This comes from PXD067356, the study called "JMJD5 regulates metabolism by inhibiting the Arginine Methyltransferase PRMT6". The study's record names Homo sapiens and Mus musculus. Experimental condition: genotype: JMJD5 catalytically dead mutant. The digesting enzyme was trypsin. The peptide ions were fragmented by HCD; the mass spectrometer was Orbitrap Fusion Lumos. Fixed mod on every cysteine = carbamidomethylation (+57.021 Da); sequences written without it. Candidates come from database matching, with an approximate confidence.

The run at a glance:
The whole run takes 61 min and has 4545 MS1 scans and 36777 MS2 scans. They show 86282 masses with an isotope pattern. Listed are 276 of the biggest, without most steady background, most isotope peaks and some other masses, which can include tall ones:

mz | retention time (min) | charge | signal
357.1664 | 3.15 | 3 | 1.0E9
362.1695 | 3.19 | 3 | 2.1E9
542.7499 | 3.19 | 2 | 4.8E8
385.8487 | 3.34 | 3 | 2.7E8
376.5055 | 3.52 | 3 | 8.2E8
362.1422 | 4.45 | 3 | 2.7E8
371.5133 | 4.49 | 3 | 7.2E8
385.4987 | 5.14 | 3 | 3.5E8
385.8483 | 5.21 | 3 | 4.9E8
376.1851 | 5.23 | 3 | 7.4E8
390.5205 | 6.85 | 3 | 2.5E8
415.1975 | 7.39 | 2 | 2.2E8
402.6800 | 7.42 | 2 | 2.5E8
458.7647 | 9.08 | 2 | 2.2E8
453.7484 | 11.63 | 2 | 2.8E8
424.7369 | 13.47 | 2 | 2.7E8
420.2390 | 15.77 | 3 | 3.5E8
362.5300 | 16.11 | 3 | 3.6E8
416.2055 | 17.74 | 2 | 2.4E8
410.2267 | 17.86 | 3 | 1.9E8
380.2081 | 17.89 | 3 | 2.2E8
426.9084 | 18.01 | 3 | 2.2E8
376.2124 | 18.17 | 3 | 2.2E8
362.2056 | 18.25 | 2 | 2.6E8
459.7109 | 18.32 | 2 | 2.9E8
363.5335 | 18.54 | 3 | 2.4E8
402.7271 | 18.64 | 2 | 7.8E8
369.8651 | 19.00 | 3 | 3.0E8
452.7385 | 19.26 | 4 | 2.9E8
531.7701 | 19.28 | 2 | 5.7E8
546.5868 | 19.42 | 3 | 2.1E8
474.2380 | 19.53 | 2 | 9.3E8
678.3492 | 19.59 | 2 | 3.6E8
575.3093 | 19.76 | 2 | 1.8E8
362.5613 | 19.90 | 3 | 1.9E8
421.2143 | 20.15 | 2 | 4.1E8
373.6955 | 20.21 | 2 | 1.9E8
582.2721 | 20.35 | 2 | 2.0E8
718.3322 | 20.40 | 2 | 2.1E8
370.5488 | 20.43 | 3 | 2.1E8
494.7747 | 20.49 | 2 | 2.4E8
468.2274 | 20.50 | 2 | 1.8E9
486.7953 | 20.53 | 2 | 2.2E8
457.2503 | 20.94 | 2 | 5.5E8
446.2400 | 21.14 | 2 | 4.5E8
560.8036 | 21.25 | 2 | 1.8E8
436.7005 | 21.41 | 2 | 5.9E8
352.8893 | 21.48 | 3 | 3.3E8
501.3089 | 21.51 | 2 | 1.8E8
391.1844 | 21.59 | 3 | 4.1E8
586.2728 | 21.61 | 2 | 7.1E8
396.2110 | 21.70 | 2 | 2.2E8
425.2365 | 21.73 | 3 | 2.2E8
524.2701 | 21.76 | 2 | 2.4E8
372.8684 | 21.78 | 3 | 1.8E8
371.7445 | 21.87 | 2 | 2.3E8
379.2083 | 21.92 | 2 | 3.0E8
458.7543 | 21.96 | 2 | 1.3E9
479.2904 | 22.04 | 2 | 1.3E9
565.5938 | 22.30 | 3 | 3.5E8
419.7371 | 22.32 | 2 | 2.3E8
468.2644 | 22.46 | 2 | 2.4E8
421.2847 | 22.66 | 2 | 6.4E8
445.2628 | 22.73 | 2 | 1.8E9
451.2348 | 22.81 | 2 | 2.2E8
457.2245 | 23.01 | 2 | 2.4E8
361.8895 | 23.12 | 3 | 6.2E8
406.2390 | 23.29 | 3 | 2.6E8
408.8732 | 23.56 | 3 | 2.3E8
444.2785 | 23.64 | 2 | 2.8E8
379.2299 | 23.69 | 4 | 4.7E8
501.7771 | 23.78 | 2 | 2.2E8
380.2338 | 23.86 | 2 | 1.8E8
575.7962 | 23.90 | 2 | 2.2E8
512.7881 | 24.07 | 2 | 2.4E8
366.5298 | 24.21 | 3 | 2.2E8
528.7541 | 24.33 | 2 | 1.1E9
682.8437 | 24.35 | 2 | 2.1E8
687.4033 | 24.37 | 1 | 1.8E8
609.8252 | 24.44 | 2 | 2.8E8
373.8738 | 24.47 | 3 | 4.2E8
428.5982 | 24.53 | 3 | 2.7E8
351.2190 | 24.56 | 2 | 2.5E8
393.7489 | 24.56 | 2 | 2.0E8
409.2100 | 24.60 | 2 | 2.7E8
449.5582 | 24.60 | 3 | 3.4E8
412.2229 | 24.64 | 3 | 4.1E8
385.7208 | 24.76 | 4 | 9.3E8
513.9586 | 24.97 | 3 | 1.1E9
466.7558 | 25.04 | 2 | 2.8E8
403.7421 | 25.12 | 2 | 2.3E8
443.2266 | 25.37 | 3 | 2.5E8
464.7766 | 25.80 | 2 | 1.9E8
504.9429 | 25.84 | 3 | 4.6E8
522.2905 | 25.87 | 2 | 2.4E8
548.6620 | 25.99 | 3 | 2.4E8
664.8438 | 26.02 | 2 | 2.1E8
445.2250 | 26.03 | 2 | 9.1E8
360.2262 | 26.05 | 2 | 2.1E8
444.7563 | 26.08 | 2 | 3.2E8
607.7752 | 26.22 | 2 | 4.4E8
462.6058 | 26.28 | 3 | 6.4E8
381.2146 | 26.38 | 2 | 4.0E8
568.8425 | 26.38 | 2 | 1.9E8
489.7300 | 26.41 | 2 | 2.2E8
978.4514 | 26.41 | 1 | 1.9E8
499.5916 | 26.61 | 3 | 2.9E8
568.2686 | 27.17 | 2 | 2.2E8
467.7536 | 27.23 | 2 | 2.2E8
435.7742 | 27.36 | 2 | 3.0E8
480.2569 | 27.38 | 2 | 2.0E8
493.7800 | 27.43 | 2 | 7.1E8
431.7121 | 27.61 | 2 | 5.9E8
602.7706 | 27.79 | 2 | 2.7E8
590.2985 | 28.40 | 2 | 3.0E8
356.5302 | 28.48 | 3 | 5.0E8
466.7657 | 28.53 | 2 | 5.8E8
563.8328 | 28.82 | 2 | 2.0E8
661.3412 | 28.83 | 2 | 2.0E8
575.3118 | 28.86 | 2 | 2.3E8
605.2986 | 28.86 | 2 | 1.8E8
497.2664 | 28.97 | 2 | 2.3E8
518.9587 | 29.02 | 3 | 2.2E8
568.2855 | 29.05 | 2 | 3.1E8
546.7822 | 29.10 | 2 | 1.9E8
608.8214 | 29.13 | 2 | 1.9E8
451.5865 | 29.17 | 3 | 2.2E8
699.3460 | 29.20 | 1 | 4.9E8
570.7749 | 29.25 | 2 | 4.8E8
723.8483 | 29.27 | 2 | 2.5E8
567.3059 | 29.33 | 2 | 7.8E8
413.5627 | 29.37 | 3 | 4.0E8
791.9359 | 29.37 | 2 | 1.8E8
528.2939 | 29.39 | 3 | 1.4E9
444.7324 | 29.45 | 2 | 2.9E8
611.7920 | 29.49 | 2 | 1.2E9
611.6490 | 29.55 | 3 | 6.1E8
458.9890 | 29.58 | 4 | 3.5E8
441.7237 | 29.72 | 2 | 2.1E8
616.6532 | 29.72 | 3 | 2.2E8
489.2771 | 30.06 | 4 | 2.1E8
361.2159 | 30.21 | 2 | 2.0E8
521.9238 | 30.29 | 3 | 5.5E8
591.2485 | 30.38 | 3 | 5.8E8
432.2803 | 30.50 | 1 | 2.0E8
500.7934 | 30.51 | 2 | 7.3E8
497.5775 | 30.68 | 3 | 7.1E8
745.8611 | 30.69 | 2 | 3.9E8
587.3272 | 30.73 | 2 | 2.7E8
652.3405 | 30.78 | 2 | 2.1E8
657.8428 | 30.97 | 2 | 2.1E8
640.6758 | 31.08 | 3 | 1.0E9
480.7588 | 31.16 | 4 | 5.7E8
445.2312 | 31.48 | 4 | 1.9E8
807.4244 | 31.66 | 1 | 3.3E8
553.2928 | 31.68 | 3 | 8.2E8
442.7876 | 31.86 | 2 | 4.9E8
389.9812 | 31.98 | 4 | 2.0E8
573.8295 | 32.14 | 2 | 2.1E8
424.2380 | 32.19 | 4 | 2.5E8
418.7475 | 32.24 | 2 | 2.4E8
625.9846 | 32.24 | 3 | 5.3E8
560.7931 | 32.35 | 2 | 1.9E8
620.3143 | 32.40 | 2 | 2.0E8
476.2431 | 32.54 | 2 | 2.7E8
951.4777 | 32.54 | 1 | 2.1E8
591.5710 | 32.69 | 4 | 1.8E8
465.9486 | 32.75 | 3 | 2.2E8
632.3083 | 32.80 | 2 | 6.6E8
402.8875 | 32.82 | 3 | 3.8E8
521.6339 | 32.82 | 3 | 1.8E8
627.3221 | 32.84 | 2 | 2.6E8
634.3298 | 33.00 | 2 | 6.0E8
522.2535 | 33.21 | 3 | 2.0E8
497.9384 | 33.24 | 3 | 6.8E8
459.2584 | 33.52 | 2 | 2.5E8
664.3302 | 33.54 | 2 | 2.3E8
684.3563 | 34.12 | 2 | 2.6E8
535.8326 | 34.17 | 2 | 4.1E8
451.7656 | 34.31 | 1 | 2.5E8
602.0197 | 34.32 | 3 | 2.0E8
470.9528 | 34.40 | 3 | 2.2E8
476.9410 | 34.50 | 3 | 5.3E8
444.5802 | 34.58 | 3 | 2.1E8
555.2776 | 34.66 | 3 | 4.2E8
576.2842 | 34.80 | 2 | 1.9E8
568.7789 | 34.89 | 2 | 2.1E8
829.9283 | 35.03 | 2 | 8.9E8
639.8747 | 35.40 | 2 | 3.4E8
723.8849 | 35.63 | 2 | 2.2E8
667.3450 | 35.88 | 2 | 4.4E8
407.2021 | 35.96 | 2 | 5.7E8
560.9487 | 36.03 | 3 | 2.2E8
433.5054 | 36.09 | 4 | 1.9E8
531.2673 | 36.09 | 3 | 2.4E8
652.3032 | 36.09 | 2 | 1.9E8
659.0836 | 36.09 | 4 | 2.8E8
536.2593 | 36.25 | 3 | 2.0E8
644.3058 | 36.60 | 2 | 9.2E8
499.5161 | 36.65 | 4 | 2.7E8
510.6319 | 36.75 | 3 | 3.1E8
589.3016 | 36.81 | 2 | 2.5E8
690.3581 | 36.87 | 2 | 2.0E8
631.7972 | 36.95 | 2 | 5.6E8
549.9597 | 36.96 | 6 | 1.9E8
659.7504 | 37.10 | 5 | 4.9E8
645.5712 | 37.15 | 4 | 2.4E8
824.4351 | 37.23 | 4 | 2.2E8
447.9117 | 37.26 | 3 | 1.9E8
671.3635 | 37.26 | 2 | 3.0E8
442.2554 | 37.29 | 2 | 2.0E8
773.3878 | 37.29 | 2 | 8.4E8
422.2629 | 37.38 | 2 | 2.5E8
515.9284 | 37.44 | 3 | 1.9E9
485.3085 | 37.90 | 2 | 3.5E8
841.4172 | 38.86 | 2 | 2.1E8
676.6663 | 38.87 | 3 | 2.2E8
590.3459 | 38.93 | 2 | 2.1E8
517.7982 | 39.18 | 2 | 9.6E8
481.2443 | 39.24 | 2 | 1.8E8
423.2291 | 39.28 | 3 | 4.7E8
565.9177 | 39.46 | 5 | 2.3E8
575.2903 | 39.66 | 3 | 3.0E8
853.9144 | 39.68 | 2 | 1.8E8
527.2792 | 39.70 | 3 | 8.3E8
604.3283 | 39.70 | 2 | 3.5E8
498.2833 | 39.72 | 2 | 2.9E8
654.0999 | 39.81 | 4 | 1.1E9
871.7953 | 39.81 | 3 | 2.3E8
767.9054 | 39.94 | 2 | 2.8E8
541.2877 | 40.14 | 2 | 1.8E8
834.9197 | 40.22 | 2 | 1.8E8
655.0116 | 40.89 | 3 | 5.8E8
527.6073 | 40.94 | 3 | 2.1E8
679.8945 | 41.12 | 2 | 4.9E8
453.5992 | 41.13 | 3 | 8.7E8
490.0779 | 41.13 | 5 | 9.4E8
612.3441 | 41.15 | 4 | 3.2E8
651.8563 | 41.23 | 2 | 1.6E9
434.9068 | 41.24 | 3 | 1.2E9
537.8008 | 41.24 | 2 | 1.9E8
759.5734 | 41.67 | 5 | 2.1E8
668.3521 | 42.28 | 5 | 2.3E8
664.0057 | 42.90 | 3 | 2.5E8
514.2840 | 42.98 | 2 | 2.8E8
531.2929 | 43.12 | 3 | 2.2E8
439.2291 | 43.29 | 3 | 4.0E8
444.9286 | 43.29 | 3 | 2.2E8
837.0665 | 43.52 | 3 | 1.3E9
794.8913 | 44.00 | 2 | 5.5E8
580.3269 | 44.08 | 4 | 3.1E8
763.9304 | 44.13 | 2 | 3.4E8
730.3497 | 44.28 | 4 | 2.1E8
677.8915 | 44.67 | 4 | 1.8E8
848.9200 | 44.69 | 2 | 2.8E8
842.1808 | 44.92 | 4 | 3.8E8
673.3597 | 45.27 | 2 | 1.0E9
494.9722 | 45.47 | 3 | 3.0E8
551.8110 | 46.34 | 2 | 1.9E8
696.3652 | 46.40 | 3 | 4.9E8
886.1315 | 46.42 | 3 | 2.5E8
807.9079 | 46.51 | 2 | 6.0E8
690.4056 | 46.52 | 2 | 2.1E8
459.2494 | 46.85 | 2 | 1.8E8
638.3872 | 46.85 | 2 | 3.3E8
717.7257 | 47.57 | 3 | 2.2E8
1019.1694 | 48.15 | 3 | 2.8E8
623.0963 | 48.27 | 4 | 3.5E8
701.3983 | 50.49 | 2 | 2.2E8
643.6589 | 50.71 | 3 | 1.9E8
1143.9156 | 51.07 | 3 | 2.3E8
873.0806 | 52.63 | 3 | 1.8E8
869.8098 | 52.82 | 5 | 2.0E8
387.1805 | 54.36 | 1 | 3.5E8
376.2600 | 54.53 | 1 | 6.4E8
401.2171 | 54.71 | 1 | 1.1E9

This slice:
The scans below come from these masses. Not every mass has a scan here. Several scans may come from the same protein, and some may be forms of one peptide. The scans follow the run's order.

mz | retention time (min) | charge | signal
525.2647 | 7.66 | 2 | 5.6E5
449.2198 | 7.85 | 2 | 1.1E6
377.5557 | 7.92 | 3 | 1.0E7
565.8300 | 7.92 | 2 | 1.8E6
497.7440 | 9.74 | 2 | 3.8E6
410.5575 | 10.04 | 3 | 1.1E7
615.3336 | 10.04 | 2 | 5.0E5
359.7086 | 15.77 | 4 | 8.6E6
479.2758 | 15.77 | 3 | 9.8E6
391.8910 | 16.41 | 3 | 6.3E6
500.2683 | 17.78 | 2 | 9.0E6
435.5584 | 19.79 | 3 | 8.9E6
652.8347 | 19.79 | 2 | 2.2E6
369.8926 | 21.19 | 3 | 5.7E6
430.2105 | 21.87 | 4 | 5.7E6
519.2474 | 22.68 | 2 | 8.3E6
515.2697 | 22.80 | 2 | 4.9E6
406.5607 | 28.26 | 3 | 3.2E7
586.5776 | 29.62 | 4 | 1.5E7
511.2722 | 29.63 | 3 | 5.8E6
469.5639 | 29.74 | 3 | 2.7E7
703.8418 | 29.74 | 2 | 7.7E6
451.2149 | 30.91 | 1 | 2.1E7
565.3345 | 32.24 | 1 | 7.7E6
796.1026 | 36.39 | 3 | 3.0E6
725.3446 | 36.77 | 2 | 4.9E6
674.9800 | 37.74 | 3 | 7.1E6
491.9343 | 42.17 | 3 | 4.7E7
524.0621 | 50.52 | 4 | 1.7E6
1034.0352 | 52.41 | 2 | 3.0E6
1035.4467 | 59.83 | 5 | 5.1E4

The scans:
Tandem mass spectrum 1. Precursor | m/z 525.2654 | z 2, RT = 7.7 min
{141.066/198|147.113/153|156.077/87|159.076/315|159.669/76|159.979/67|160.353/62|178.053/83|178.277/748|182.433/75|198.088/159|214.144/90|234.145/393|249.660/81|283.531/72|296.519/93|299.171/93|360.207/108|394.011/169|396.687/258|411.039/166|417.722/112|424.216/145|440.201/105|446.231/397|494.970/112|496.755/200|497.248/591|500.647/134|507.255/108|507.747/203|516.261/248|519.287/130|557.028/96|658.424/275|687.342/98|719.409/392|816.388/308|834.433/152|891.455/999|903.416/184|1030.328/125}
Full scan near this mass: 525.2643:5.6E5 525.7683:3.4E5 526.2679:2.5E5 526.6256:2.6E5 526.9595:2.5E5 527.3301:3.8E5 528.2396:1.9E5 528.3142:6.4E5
Marked peaks:
ion	m/z
y1 +K	147.113
y2 +S	234.145
y4 +RE	519.287
y6 +SL	719.409
y6^2+	360.207
y7 +D	834.433
y7^2+	417.722
y8 +G	891.455
y8^2+	446.231
y9^2+ +T	496.755
b2 +GT	159.076
b7	687.342
b8 +E	816.388
b9 +S	903.416
b2-18	141.066
b3-18	198.088
precursor-18^2+	516.261
Candidates:
* GTGDSLRESK (99%)

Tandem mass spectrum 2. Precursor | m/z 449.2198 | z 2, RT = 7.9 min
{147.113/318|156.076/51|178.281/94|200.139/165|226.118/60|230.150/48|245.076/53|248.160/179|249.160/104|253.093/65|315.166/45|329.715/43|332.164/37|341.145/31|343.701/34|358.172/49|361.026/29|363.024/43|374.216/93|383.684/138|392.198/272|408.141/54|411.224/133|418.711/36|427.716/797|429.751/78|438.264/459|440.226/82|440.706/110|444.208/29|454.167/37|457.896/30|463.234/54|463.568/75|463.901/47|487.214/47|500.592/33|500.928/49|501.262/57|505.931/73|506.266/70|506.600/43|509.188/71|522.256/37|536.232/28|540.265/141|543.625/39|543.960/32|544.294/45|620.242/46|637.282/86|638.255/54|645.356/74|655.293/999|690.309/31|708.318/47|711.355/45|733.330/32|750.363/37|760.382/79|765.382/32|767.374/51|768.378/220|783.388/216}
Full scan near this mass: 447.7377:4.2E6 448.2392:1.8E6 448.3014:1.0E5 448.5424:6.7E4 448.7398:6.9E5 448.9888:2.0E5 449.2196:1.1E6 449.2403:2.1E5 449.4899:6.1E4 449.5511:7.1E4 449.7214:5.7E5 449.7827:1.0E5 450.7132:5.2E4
Marked peaks:
ion	m/z
y1 +K	147.113
y2 +T	248.160
y3 +Y	411.224
y4 +E	540.265
y5 +D	655.293
y6 +K	783.388
y6^2+	392.198
b3 +[Carbamyl]-AKD	358.172
b4 +E	487.214
y2-18	230.150
y4-18	522.256
y5-18	637.282
y6-18	765.382
y6-17^2+	383.684
b2-17	226.118
b3-17	341.145
precursor-17^2+	440.706
int. DE	245.076
int. DEY	408.141
int. DEYT	509.188
int. KDEY	536.232
Candidates:
* [Carbamyl]-AKDEYTK (90%)

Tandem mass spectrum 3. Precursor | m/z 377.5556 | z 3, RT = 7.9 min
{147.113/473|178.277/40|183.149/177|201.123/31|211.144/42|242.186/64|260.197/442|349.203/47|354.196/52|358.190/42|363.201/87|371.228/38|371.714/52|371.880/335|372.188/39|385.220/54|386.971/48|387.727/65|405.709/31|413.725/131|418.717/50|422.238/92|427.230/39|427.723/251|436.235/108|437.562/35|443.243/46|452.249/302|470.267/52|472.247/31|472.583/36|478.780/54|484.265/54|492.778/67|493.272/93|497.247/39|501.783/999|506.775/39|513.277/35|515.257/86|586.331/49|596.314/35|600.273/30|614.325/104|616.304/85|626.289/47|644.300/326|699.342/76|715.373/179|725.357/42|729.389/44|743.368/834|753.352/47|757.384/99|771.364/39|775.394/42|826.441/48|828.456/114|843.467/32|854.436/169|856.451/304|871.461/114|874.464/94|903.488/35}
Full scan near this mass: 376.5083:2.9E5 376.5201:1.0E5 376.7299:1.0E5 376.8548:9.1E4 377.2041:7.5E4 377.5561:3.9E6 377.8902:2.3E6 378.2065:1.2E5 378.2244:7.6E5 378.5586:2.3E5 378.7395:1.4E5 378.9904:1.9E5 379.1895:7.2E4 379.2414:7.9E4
Marked peaks:
ion	m/z
y1 +K	147.113
y2 +L	260.197
y6^2+	387.727
y7 +E	903.488
y7^2+	452.249
y8^2+ +V	501.783
b6^2+	371.714
b7 +E	871.461
b7^2+	436.235
b8^2+ +L	492.778
y2-18	242.186
y3-18	371.228
y7-18^2+	443.243
y8-17^2+	493.272
b2-17	211.144
b6-17^2+	363.201
b7-17	854.436
b7-18^2+	427.230
b7-17^2+	427.723
b8-17^2+	484.265
a7	843.467
precursor-17^3+	371.880
int. VER	385.220
int. VERQ	513.277
int. ERQT	515.257
Candidates:
* KVERQTELK (99%)

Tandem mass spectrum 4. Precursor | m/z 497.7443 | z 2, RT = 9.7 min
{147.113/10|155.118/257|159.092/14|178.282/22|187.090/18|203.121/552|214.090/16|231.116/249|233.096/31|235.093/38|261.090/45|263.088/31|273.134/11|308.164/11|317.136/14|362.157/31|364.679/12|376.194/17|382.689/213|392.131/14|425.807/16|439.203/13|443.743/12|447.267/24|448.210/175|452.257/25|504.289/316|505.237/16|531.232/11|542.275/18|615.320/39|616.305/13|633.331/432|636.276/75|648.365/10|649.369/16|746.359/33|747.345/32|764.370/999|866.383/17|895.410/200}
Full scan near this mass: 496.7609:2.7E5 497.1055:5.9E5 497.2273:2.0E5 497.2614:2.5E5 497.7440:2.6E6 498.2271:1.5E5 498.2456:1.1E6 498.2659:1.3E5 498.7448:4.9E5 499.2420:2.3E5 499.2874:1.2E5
Marked peaks:
ion	m/z
y1 +K	147.113
y4 +GRS	447.267
y5 +G	504.289
y6 +E	633.331
y7 +M	764.370
y7^2+	382.689
y8 +M	895.410
y8^2+	448.210
b2 +VM	231.116
b3 +M	362.157
y6-18	615.320
y6-17	616.305
y6-18^2+	308.164
y7-18	746.359
y7-17	747.345
y8-18^2+	439.203
a2	203.121
int. ME-28	233.096
int. MM-28	235.093
int. ME	261.090
int. MM	263.088
int. MME	392.131
Candidates:
* VMMEGGRSK (99%)

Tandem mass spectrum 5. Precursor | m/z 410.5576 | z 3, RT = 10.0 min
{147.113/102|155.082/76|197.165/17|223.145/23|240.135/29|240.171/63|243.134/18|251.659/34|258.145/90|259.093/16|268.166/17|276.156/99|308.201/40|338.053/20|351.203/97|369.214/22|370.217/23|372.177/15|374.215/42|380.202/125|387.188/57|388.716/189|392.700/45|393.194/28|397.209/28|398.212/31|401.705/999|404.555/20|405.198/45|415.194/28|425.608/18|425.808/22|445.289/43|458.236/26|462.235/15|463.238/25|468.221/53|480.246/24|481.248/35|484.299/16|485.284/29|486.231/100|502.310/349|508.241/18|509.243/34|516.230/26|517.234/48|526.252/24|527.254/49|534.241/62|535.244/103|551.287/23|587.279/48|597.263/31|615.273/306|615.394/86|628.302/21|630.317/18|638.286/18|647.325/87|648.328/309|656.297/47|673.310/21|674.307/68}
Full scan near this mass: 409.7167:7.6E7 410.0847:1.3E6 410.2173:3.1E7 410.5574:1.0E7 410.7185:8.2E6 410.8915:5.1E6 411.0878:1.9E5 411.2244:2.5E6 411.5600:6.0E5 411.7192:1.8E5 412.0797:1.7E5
Marked peaks:
ion	m/z
y1 +K	147.113
y4 +ARA	445.289
y4^2+	223.145
y5 +G	502.310
y5^2+	251.659
y6 +L	615.394
y6^2+	308.201
b3 +ERE	415.194
b4 +A	486.231
b5 +E	615.273
b7^2+ +LG	393.194
y5-17	485.284
b4-18	468.221
b5-18	597.263
a4	458.236
a5	587.279
precursor-18^3+	404.555
Candidates:
* EREAELGARAK (99%)

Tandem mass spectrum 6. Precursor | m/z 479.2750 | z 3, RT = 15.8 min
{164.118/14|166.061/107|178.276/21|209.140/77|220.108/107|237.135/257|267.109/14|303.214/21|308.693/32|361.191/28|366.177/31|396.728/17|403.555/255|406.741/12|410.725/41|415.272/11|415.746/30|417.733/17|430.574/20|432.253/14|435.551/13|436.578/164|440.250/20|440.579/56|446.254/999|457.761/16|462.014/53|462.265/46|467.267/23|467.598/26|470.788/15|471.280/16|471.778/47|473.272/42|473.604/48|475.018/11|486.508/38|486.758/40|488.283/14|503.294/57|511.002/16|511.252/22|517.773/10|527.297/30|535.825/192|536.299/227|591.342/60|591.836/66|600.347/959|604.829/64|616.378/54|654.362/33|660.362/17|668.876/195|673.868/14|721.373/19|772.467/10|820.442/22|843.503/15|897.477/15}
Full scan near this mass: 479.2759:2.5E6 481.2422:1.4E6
Marked peaks:
ion	m/z
y2 +RK	303.214
y3 +E	432.253
y4 +A	503.294
y5 +L	616.378
y5^2+	308.693
y7 +GV	772.467
y8 +A	843.503
y10^2+ +AR	535.825
y11^2+ +E	600.347
y12^2+ +H	668.876
y12^3+	446.254
b2 +VH	237.135
b3 +E	366.177
b7	721.373
b7^2+	361.191
b8 +V	820.442
b8^2+	410.725
b9^2+ +L	467.267
y11-18^2+	591.342
y11-17^2+	591.836
y12-17^2+	660.362
a2	209.140
precursor-18^3+	473.272
precursor-17^3+	473.604
int. HE	267.109
Candidates:
* VHEARAGVLAERK (99%)

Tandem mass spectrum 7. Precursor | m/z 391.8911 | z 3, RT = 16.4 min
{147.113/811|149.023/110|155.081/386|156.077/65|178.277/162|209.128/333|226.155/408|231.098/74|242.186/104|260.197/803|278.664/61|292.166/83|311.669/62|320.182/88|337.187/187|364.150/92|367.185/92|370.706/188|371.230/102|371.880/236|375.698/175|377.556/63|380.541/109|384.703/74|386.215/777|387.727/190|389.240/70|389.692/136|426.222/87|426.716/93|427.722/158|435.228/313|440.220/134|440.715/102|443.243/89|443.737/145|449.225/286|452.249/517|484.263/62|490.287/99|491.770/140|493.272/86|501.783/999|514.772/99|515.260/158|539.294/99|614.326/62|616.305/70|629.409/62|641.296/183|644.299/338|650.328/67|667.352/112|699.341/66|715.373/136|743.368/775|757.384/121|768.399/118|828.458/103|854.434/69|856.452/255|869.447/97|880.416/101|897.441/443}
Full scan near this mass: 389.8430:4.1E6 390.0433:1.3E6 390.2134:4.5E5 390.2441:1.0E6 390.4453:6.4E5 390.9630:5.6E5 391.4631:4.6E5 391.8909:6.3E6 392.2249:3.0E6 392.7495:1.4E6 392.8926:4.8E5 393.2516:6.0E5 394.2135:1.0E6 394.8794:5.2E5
Against scan 3, this peptide measures about 43.01 Da heavier. The peaks in common include scan 3's y1, y2, y6^2+, y7^2+ and y8^2+.
Marked peaks:
ion	m/z
y1 +K	147.113
y2 +L	260.197
y3 +E	389.240
y4 +T	490.287
y6^2+ +RQ	387.727
y7^2+ +E	452.249
y8^2+ +V	501.783
b4^2+	278.664
y2-18	242.186
y3-18	371.230
y7-18^2+	443.243
y7-17^2+	443.737
y8-17^2+	493.272
b4-17	539.294
b5-17	667.352
b6-17	768.399
b6-17^2+	384.703
b7-17	897.441
b7-17^2+	449.225
precursor-17^3+	386.215
int. TE	231.098
int. ERQT	515.260
Candidates:
* [Carbamyl]-KVERQTELK (90%)

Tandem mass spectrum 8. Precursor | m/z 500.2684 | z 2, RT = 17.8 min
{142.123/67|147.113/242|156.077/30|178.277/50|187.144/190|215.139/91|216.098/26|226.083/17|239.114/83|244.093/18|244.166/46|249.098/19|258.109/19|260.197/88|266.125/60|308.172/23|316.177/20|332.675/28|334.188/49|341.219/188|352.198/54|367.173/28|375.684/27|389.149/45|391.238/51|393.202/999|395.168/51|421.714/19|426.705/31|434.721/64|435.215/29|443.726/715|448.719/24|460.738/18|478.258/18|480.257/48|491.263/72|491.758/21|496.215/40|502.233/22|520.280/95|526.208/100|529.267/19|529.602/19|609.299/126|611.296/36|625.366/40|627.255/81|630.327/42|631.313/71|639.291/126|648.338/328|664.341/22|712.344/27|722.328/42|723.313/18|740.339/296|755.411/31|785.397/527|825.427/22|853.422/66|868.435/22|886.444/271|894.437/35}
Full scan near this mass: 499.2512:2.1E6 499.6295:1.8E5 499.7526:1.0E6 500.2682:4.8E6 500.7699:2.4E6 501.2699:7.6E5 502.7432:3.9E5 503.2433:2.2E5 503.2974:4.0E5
Marked peaks:
ion	m/z
y1 +K	147.113
y2 +I	260.197
y3 +M	391.238
y4 +E	520.280
y5 +Q	648.338
y6 +H	785.397
y6^2+	393.202
y7 +T	886.444
y7^2+	443.726
b2 +IT	215.139
b3 +H	352.198
b4 +Q	480.257
b5 +E	609.299
b6 +M	740.339
b7 +I	853.422
y5-18	630.327
y5-17	631.313
y7-18	868.435
y7-18^2+	434.721
y7-17^2+	435.215
b3-18	334.188
b6-18	722.328
b6-17	723.313
a2	187.144
a6	712.344
a7	825.427
precursor-18^2+	491.263
precursor-17^2+	491.758
int. TH	239.114
int. QE	258.109
int. HQ	266.125
int. THQ	367.173
int. QEM	389.149
int. HQE	395.168
int. THQE	496.215
int. QEMI	502.233
int. HQEM	526.208
Candidates:
* ITHQEMIK (99%)

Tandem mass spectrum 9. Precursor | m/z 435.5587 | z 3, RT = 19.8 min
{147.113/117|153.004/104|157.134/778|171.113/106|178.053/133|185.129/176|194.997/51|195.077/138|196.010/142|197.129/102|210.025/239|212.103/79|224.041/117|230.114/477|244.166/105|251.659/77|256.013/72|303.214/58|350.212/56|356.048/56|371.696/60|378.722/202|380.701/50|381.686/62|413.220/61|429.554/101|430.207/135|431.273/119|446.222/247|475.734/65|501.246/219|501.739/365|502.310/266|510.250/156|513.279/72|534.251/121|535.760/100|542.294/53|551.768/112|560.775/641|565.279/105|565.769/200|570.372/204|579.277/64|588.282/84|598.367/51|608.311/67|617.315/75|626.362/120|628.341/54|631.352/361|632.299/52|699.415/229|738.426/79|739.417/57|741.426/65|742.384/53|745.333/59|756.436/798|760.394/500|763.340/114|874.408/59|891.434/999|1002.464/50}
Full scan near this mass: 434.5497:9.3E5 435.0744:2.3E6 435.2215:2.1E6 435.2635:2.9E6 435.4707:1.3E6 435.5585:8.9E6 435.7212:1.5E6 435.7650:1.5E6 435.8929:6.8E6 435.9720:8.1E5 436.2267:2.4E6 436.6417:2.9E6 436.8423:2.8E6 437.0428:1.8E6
Marked peaks:
ion	m/z
y1 +K	147.113
y2 +R	303.214
y3 +Q	431.273
y4 +A	502.310
y4^2+	251.659
y5 +E	631.352
y6 +E	760.394
y6^2+	380.701
y7 +M	891.434
y7^2+	446.222
y8^2+ +Q	510.250
y9^2+ +T	560.775
y10^2+ +L	617.315
b2 +AL	185.129
b9	1002.464
y6-18	742.384
y6-18^2+	371.696
y8-18^2+	501.246
y8-17^2+	501.739
y9-18^2+	551.768
y10-18^2+	608.311
a2	157.134
precursor-18^3+	429.554
int. TQ-18	212.103
int. TQ	230.114
Candidates:
* ALTQMEEAQRK (99%)
Likely interfering peptide: LGEGRLPK/2 at m/z 435.26, with b2 171.113, y2 244.166, b5 513.279, y5 570.372, b6 626.362, y6 699.415, y7 756.436

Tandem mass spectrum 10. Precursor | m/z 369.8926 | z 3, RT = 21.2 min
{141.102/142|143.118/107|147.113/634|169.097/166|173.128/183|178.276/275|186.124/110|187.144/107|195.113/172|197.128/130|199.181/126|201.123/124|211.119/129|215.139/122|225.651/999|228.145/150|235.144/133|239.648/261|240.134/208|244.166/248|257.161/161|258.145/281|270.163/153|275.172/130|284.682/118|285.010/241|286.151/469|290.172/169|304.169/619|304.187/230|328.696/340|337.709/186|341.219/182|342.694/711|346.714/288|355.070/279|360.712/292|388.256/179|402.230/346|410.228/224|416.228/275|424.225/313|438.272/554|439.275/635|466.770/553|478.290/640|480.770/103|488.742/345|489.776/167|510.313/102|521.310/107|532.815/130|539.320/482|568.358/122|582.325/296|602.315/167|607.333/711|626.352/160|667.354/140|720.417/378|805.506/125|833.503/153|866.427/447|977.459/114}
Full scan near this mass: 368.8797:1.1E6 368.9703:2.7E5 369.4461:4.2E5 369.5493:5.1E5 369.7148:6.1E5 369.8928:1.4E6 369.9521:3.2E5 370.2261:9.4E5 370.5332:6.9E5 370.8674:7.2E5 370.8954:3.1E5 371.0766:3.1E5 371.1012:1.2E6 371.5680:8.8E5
Marked peaks:
ion	m/z
y1 +K	147.113
y2 +Q	275.172
y3 +L	388.256
b2 +AR	228.145
b4 +LH	478.290
b4^2+	239.648
b5 +E	607.333
b5^2+	304.169
b6 +I	720.417
b6^2+	360.712
b7 +L	833.503
y2-18	257.161
y2-17	258.145
b2-17	211.119
a7	805.506
Candidates:
* ARLHEILQK (99%)

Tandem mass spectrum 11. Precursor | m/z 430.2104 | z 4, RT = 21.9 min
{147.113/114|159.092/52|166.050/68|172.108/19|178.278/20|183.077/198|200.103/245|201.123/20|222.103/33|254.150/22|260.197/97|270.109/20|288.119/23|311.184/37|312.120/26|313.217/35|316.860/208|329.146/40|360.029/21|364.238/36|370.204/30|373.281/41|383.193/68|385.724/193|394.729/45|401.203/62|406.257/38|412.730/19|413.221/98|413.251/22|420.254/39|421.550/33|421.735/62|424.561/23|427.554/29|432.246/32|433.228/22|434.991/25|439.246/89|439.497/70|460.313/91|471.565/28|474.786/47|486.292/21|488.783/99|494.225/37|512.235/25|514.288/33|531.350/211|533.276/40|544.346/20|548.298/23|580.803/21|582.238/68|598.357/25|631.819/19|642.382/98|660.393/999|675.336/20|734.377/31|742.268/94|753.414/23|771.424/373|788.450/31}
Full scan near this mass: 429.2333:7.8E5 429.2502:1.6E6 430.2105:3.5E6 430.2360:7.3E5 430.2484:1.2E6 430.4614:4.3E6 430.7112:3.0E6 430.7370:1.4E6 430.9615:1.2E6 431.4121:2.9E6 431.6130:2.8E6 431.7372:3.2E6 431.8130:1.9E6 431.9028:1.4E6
Marked peaks:
ion	m/z
y1 +K	147.113
y5	582.238
y6 +C	742.268
b7^2+	420.254
b8^2+ +H	488.783
b11^3+ +CGS	427.554
b11-18^2+	631.819
W immonium	159.092
Candidates:
* RRAVGIWHCGSCMK (90%)

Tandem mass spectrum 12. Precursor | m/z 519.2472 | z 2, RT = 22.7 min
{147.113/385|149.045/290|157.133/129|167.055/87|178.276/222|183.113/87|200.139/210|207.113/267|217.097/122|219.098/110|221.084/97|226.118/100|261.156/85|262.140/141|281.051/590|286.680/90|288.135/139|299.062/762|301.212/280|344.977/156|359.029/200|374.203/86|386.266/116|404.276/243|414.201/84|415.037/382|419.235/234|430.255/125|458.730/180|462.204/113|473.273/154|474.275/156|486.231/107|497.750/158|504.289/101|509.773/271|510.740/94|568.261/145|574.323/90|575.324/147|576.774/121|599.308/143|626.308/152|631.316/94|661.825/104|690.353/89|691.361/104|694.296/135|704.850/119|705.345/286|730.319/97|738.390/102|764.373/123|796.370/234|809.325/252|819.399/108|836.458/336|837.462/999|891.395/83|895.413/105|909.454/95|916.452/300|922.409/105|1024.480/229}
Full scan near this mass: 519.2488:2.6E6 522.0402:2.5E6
Marked peaks:
ion	m/z
y1 +K	147.113
y5	504.289
y7 +ME	764.373
y8 +M	895.413
Candidates:
* [Carbamyl]-VMMEGGRSK (40%)

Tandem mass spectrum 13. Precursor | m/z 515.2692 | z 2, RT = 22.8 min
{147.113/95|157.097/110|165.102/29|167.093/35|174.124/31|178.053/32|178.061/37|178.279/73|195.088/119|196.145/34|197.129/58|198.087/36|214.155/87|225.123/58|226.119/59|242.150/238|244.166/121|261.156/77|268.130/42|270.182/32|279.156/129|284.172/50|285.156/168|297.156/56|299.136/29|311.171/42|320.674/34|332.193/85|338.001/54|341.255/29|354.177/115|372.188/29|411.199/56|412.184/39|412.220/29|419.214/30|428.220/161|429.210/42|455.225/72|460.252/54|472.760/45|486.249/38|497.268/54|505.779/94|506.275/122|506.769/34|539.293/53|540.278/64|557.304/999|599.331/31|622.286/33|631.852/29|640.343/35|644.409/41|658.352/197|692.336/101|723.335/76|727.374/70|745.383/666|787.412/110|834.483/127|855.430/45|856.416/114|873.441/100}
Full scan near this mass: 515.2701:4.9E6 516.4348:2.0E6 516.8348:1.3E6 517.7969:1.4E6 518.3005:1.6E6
Marked peaks:
ion	m/z
y1 +K	147.113
y2 +N	261.156
y3 +A	332.193
y5 +GA	460.252
y6 +P	557.304
y6^2+	279.156
y7 +T	658.352
y8 +S	745.383
y9 +Q	873.441
b1 +[Carbamyl]-L	157.097
b2 +Q	285.156
b3 +S	372.188
y6-17	540.278
y7-18	640.343
y7-18^2+	320.674
y8-18	727.374
y9-18	855.430
y9-17	856.416
y9-18^2+	428.220
b2-17	268.130
b3-18	354.177
b4-18	455.225
int. PGA	226.119
int. PGAA	297.156
int. PGAAN	411.199
Candidates:
* [Carbamyl]-LQSTPGAANK (85%)

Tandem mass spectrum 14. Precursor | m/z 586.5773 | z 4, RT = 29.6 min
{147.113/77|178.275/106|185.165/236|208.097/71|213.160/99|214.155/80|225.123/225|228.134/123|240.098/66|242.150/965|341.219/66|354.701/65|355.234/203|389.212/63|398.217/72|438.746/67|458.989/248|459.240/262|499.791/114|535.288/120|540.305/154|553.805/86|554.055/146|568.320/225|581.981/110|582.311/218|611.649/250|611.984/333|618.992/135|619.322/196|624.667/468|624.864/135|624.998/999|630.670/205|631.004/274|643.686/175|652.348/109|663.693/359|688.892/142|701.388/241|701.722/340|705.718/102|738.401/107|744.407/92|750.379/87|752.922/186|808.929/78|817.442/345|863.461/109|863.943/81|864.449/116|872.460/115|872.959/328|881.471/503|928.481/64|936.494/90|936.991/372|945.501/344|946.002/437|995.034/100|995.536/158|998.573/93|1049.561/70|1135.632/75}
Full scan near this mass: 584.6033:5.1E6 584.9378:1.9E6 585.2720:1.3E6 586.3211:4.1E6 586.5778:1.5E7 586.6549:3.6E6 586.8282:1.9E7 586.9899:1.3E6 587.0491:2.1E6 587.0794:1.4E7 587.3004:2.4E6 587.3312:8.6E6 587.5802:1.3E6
Marked peaks:
ion	m/z
y1 +K	147.113
y10	998.573
y10^2+	499.791
y11 +H	1135.632
y11^2+	568.320
y12^2+ +L	624.864
y13^2+ +Q	688.892
y14^2+ +Q	752.922
y15^2+ +E	817.442
y16^2+ +Q	881.471
y17^2+ +Q	945.501
y17^3+	630.670
y18^2+ +V	995.034
y18^3+	663.693
y19^3+ +I	701.388
b2 +LQ	242.150
b3 +I	355.234
y14-17^2+	744.407
y15-17^2+	808.929
y16-18^2+	872.460
y16-17^2+	872.959
y17-18^2+	936.494
y17-17^2+	936.991
b2-17	225.123
a2	214.155
int. IV-28	185.165
int. IV	213.160
int. VQ	228.134
int. QIV	341.219
y17^3+ M+1	631.004
y19^3+ M+1	701.722
y17^2+ M+1	946.002
y18^2+ M+1	995.536
Candidates:
* LQIVQQEQQLHASNRPALAAK (99%)

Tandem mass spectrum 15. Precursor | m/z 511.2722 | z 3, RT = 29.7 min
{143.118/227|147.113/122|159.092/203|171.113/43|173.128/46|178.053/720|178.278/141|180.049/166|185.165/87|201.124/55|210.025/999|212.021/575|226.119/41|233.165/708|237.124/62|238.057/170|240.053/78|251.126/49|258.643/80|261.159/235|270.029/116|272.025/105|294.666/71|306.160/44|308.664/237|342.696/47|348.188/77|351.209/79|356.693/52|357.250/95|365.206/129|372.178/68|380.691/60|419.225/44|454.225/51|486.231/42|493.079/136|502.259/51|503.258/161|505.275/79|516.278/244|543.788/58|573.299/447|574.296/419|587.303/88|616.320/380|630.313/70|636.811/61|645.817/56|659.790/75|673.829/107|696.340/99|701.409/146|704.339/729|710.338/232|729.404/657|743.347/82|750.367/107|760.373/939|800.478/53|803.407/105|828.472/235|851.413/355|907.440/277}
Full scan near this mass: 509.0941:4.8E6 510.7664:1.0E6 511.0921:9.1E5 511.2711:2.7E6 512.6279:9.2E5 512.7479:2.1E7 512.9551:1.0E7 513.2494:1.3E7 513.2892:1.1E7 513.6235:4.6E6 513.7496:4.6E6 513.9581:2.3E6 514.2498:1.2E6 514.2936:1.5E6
Marked peaks:
ion	m/z
y1 +K	147.113
y4 +GSG	348.188
y5 +A	419.225
y6 +P	516.278
y6^2+	258.643
y7 +G	573.299
y8 +M	704.339
y9 +V	803.407
b5	616.320
b5^2+	308.664
b6 +L	729.404
b6^2+	365.206
b7 +V	828.472
b6-17^2+	356.693
a6	701.409
a7	800.478
int. GPA	226.119
Candidates:
* PRYAQLVMGPAGSGK (99%)
Likely interfering peptide: GITYDDPIK/2 at m/z 511.26, with b2 171.113, y3 357.250, y5 587.303, y6 750.367, y7 851.413

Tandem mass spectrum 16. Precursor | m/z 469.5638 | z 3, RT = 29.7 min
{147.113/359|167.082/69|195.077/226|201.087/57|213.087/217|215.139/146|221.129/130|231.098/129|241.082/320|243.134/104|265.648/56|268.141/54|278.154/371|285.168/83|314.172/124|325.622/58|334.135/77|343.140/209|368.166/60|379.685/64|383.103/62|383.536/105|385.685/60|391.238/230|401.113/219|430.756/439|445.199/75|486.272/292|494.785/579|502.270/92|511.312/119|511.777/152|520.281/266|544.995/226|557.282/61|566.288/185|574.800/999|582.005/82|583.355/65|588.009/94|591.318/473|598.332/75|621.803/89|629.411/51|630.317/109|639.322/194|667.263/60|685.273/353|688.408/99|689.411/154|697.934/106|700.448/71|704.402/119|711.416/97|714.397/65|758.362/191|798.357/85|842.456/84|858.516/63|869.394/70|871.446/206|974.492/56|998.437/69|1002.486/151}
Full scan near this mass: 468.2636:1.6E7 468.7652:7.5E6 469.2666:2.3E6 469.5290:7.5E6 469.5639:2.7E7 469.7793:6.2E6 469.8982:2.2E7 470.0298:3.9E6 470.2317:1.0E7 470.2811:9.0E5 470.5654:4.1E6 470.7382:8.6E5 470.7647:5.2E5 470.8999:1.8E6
Marked peaks:
ion	m/z
y1 +K	147.113
y2 +M	278.154
y3 +L	391.238
y4 +E	520.281
y5 +A	591.318
y6 +I	704.402
y7^2+ +R	430.756
y8^2+ +Q	494.785
y9^2+ +C	574.800
y9^3+	383.536
y10^2+ +E	639.322
y4-18	502.270
y8-17^2+	486.272
y9-17^2+	566.288
y10-18^2+	630.317
b2-18	241.082
b3-18	401.113
b5-18	685.273
b5-18^2+	343.140
b6-18	798.357
b7-18	869.394
b8-18	998.437
a2	231.098
int. AE	201.087
int. EL-28	215.139
int. EL	243.134
int. QR	285.168
int. IAE	314.172
int. CQR	445.199
Candidates:
* EECQRIAELMK (99%)

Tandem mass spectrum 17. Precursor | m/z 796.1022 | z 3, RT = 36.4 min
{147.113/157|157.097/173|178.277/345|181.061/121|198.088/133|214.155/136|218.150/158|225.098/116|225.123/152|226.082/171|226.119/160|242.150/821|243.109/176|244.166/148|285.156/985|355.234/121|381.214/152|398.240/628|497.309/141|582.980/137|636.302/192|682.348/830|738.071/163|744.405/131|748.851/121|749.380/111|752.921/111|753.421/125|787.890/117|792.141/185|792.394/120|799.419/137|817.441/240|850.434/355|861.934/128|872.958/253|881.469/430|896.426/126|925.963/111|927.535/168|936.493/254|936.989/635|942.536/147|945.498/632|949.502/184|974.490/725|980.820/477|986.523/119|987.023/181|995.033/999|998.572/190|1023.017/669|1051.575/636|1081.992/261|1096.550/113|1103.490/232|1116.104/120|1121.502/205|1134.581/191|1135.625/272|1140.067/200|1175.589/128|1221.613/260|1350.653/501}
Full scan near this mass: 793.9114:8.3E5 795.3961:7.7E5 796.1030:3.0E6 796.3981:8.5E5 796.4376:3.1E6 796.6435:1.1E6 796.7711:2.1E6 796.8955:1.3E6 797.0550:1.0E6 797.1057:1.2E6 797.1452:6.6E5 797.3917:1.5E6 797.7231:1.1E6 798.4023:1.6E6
Compared with scan 14, the neutral mass is about 43.00 Da heavier. Recurring here: scan 14's y1, y10, y11, y14^2+, y15^2+, y16^2+, y17^2+ and y18^2+. Shifted by that mass: that scan's b2 to 285.156, b3 to 398.240.
Marked peaks:
ion	m/z
y1 +K	147.113
y2 +A	218.150
y9	927.535
y10 +A	998.572
y11 +H	1135.625
y14^2+ +QQL	752.921
y15^2+ +E	817.441
y16^2+ +Q	881.469
y17^2+ +Q	945.498
y18^2+ +V	995.033
y19^2+ +I	1051.575
b1 +[Carbamyl]-L	157.097
b2 +Q	285.156
b3 +I	398.240
b4 +V	497.309
b6 +QQ	753.421
y14-17^2+	744.405
y16-17^2+	872.958
y17-18^2+	936.493
y17-17^2+	936.989
y18-17^2+	986.523
b3-17	381.214
int. QI-28	214.155
int. QI	242.150
y18-17^2+ M+1	987.023
Candidates:
* [Carbamyl]-LQIVQQEQQLHASNRPALAAK (85%)

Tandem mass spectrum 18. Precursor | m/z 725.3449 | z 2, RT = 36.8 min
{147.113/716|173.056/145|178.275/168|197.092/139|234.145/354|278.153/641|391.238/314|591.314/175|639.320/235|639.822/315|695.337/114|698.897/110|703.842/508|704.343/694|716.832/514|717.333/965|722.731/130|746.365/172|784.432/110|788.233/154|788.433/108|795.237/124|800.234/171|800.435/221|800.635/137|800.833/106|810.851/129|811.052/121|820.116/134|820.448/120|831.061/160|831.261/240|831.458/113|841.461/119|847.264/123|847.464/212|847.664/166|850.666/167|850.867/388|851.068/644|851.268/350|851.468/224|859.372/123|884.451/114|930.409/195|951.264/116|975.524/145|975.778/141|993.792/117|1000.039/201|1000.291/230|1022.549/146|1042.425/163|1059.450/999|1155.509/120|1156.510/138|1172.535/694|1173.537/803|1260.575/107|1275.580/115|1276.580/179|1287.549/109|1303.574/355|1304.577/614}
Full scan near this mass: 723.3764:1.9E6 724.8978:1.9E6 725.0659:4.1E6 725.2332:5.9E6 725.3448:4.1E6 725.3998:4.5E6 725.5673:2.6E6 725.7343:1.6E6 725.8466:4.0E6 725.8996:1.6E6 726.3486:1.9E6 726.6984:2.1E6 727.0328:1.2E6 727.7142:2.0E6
Relative to scan 16, this peptide measures about 43.01 Da heavier. Recurring here: scan 16's y1, y2, y3, y5 and y10^2+.
Marked peaks:
ion	m/z
y1 +K	147.113
y2 +M	278.153
y3 +L	391.238
y5 +AE	591.314
y10^2+	639.320
b1 +[Carbamyl]-E	173.056
b6	859.372
b7 +A	930.409
b8 +E	1059.450
b9 +L	1172.535
b10 +M	1303.574
b8-17	1042.425
b9-17	1155.509
a10	1275.580
precursor-17^2+	716.832
y10^2+ M+1	639.822
b9-17 M+1	1156.510
b9 M+1	1173.537
a10 M+1	1276.580
Candidates:
* [Carbamyl]-EECQRIAELMK (85%)

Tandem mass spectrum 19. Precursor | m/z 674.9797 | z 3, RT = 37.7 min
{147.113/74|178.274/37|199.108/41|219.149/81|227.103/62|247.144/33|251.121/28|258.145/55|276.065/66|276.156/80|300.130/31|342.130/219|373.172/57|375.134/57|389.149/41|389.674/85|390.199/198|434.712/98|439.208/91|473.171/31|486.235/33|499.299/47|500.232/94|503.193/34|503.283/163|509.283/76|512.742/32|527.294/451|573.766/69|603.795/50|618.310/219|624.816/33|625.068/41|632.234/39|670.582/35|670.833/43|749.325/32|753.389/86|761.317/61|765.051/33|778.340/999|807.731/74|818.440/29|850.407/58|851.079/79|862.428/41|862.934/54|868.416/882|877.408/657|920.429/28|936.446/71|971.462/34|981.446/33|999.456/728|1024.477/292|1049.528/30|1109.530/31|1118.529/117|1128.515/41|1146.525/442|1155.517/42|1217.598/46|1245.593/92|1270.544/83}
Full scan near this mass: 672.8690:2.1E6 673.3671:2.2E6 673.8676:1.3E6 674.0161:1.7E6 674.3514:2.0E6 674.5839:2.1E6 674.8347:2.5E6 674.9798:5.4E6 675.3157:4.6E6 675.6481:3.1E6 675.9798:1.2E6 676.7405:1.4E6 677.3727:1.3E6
Marked peaks:
ion	m/z
y1 +K	147.113
y2 +E	276.156
y3 +N	390.199
y4 +I	503.283
y5 +D	618.310
y6 +C	778.340
y6^2+	389.674
y7 +V	877.408
y7^2+	439.208
y8 +F	1024.477
y8^2+	512.742
y9 +M	1155.517
y10 +D	1270.544
b4	527.294
b6 +PE	753.389
b7 +D	868.416
b7^2+	434.712
b8 +M	999.456
b8^2+	500.232
b9 +F	1146.525
b9^2+	573.766
b10 +V	1245.593
y2-18	258.145
y3-17	373.172
y6-17	761.317
b4-18	509.283
b7-18	850.407
b8-18	981.446
b9-18	1128.515
a4	499.299
a8	971.462
a9	1118.529
a10	1217.598
int. PE-28	199.108
int. FV-28	219.149
int. PE	227.103
int. FV	247.144
int. CD	276.065
int. PED	342.130
int. VCD	375.134
int. CDI	389.149
int. PEDM	473.171
int. CDIN	503.193
Candidates:
* ERIQPEDMFVCDINEK (99%)

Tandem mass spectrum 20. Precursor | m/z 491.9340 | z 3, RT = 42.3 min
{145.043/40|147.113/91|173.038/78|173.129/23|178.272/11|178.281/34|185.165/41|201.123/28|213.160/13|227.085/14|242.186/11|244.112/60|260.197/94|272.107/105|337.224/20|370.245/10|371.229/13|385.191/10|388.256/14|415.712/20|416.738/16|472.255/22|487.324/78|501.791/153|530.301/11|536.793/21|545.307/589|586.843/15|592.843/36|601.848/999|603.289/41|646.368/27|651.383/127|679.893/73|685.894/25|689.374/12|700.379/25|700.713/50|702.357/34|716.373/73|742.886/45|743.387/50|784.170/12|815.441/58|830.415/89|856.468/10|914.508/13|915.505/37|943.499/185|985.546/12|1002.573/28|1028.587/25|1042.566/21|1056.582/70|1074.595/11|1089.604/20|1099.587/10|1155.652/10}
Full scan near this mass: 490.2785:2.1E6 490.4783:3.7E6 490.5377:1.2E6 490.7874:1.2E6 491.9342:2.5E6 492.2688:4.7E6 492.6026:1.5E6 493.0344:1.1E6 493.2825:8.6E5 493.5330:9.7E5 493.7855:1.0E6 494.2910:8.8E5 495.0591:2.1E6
Marked peaks: no assignments
Candidates: unidentified

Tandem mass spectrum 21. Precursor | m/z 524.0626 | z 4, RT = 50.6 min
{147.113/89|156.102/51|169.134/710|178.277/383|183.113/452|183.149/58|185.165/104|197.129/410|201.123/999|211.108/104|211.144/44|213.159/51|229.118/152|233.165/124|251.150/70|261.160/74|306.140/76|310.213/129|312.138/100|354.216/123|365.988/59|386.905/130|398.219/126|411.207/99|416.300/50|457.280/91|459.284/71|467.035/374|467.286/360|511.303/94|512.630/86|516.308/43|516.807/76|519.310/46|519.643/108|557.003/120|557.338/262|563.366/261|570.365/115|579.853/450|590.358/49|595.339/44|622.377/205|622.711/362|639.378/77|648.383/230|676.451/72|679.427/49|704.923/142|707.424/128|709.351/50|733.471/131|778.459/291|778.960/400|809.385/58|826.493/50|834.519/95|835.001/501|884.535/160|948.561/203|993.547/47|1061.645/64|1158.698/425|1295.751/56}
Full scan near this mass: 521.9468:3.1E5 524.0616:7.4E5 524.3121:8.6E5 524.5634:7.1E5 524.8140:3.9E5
Marked peaks:
ion	m/z
y1 +K	147.113
y3 +RI	416.300
y4 +F	563.366
y5 +L	676.451
y6 +G	733.471
y7 +T	834.519
y8 +N	948.561
y9 +L	1061.645
y10 +P	1158.698
y10^2+	579.853
y10^3+	386.905
y11 +H	1295.751
y11^2+	648.383
y12^2+ +I	704.923
y13^2+ +F	778.459
y13^3+	519.310
y14^2+ +I	835.001
y14^3+	557.003
y15^2+ +V	884.535
y16^3+ +P	622.377
y16^4+	467.035
b2 +EV	229.118
y11-18^2+	639.378
y14-17^2+	826.493
b2-18	211.108
a2	201.123
int. VP-28	169.134
int. PL-28	183.149
int. VI-28	185.165
int. VP	197.129
int. PL	211.144
int. VI	213.159
int. IF-28	233.165
int. IH	251.150
int. IF	261.160
int. PVI	310.213
int. FIH	398.219
int. PVIF	457.280
int. IFIH	511.303
int. PVIFI	570.365
int. PVIFIH	707.424
y16^4+ M+1	467.286
y16^3+ M+1	622.711
y13^2+ M+1	778.960
Candidates:
* EVPVIFIHPLNTGLFRIK (99%)

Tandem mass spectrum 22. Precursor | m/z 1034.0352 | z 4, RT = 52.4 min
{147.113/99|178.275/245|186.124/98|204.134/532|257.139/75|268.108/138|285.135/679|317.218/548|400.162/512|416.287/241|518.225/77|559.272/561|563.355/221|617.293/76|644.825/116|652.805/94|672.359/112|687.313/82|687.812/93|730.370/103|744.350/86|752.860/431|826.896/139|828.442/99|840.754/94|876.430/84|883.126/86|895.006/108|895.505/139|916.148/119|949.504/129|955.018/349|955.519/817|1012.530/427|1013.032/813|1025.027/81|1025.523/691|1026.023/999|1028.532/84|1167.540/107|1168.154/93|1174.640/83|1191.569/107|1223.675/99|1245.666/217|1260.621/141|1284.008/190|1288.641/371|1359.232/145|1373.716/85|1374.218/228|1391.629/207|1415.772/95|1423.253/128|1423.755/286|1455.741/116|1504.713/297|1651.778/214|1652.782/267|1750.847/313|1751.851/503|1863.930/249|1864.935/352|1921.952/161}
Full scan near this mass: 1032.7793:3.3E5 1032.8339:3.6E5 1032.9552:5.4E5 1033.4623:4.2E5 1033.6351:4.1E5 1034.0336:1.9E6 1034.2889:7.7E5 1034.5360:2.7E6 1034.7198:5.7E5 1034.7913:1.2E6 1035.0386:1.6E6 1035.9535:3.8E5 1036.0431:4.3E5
Marked peaks:
ion	m/z
y1 +K	147.113
y5	559.272
y6 +I	672.359
y8 +GV	828.442
y10 +AE	1028.532
y12 +PY	1288.641
y12^2+	644.825
y33^3+	1174.640
b2 +FH	285.135
b3 +D	400.162
b11	1167.540
b12^2+ +H	652.805
b24^3+	883.126
b25^2+ +V	1373.716
b25^3+	916.148
b26^2+ +V	1423.253
a2	257.139
int. PYAEG	518.225
int. PYAEGV	617.293
b25^2+ M+1	1374.218
b26^2+ M+1	1423.755
Candidates:
* FHDPDSAVVAQHLTNTVFVDRALIVVPYAEGVIPDEAK (90%)

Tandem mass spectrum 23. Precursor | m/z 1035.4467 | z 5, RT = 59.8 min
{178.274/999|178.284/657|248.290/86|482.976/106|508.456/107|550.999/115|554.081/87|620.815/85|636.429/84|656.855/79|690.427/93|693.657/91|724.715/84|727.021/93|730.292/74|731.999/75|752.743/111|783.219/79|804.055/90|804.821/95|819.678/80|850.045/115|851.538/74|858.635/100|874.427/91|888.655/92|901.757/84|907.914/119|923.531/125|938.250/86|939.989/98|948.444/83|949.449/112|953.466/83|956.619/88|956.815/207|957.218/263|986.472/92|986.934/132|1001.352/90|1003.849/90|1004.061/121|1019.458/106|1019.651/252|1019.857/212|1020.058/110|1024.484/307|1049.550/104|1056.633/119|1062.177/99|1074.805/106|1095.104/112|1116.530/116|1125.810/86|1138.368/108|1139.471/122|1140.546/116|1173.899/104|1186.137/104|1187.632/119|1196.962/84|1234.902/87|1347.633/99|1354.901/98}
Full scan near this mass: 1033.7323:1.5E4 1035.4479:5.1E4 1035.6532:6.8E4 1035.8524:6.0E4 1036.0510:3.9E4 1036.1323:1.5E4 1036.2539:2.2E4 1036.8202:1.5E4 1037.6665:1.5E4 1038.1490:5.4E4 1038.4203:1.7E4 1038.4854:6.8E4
Marked peaks: no assignments
Candidates: unknown

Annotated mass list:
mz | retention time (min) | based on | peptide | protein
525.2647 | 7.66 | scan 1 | GTGDSLRESK | SRSF11
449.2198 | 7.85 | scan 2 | [Carbamyl]-AKDEYTK | DCP1B
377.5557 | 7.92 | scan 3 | KVERQTELK | PABPC1 (or a close relative)
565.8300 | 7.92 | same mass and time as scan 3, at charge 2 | KVERQTELK | PABPC1 (or a close relative)
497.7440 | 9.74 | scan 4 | VMMEGGRSK | PABPC1 (or a close relative)
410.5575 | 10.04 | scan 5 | EREAELGARAK | PABPC1 (or a close relative)
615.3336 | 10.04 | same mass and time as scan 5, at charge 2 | EREAELGARAK | PABPC1 (or a close relative)
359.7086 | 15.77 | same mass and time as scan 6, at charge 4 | VHEARAGVLAERK | MRPS26
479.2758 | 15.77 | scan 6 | VHEARAGVLAERK | MRPS26
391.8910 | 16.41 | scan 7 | [Carbamyl]-KVERQTELK | PABPC1 (or a close relative)
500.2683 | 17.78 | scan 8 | ITHQEMIK | APIP
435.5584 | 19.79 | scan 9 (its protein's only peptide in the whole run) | ALTQMEEAQRK | ZWINT (rests on one peptide)
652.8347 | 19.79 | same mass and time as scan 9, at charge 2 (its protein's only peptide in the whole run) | ALTQMEEAQRK | ZWINT (rests on one peptide)
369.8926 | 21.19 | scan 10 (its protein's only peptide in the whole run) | ARLHEILQK | PPIP5K2 (rests on one peptide)
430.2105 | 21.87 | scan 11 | RRAVGIWHCGSCMK | RPL37A
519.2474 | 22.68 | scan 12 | [Carbamyl]-VMMEGGRSK (only a guess) | PABPC1 (or a close relative), if the peptide is right
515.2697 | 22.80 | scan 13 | [Carbamyl]-LQSTPGAANK | DCP1B
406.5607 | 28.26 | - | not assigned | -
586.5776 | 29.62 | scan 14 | LQIVQQEQQLHASNRPALAAK | DCP1B
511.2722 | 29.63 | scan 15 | PRYAQLVMGPAGSGK | GPN3
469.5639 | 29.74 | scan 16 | EECQRIAELMK | DCP1B
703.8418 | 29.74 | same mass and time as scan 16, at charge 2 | EECQRIAELMK | DCP1B
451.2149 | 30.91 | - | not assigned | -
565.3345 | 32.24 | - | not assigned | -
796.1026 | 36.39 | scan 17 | [Carbamyl]-LQIVQQEQQLHASNRPALAAK | DCP1B
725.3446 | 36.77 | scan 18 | [Carbamyl]-EECQRIAELMK | DCP1B
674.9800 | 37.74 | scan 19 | ERIQPEDMFVCDINEK | APIP
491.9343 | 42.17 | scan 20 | not assigned | -
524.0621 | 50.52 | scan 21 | EVPVIFIHPLNTGLFRIK | RALGAPB
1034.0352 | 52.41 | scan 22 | FHDPDSAVVAQHLTNTVFVDRALIVVPYAEGVIPDEAK | SRSF11
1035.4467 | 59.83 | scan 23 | not assigned | -

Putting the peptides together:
- Scans 1 and 22: 2 peptides of Serine/arginine-rich splicing factor 11 (SRSF11, Q05519). These scans cover residues 83-120 and 460-469 of its 484 residues.
- Scans 2, 13, 14, 16, 17 and 18: 4 peptides of mRNA-decapping enzyme 1B (DCP1B, Q8IZD4). These scans cover residues 118-128, 168-174, 359-368 and 456-476 of its 617 residues.
- Scans 3, 4, 5 and 7: 3 peptides of Polyadenylate-binding protein 1 (PABPC1, P11940). These scans cover residues 178-188, 269-277 and 325-333 of its 636 residues. Each could also come from a close relative. Scan 12 may belong here too.
- Scans 8 and 19: 2 peptides of Methylthioribulose-1-phosphate dehydratase (APIP, Q96GX9). These scans cover residues 66-81 and 135-142 of its 242 residues.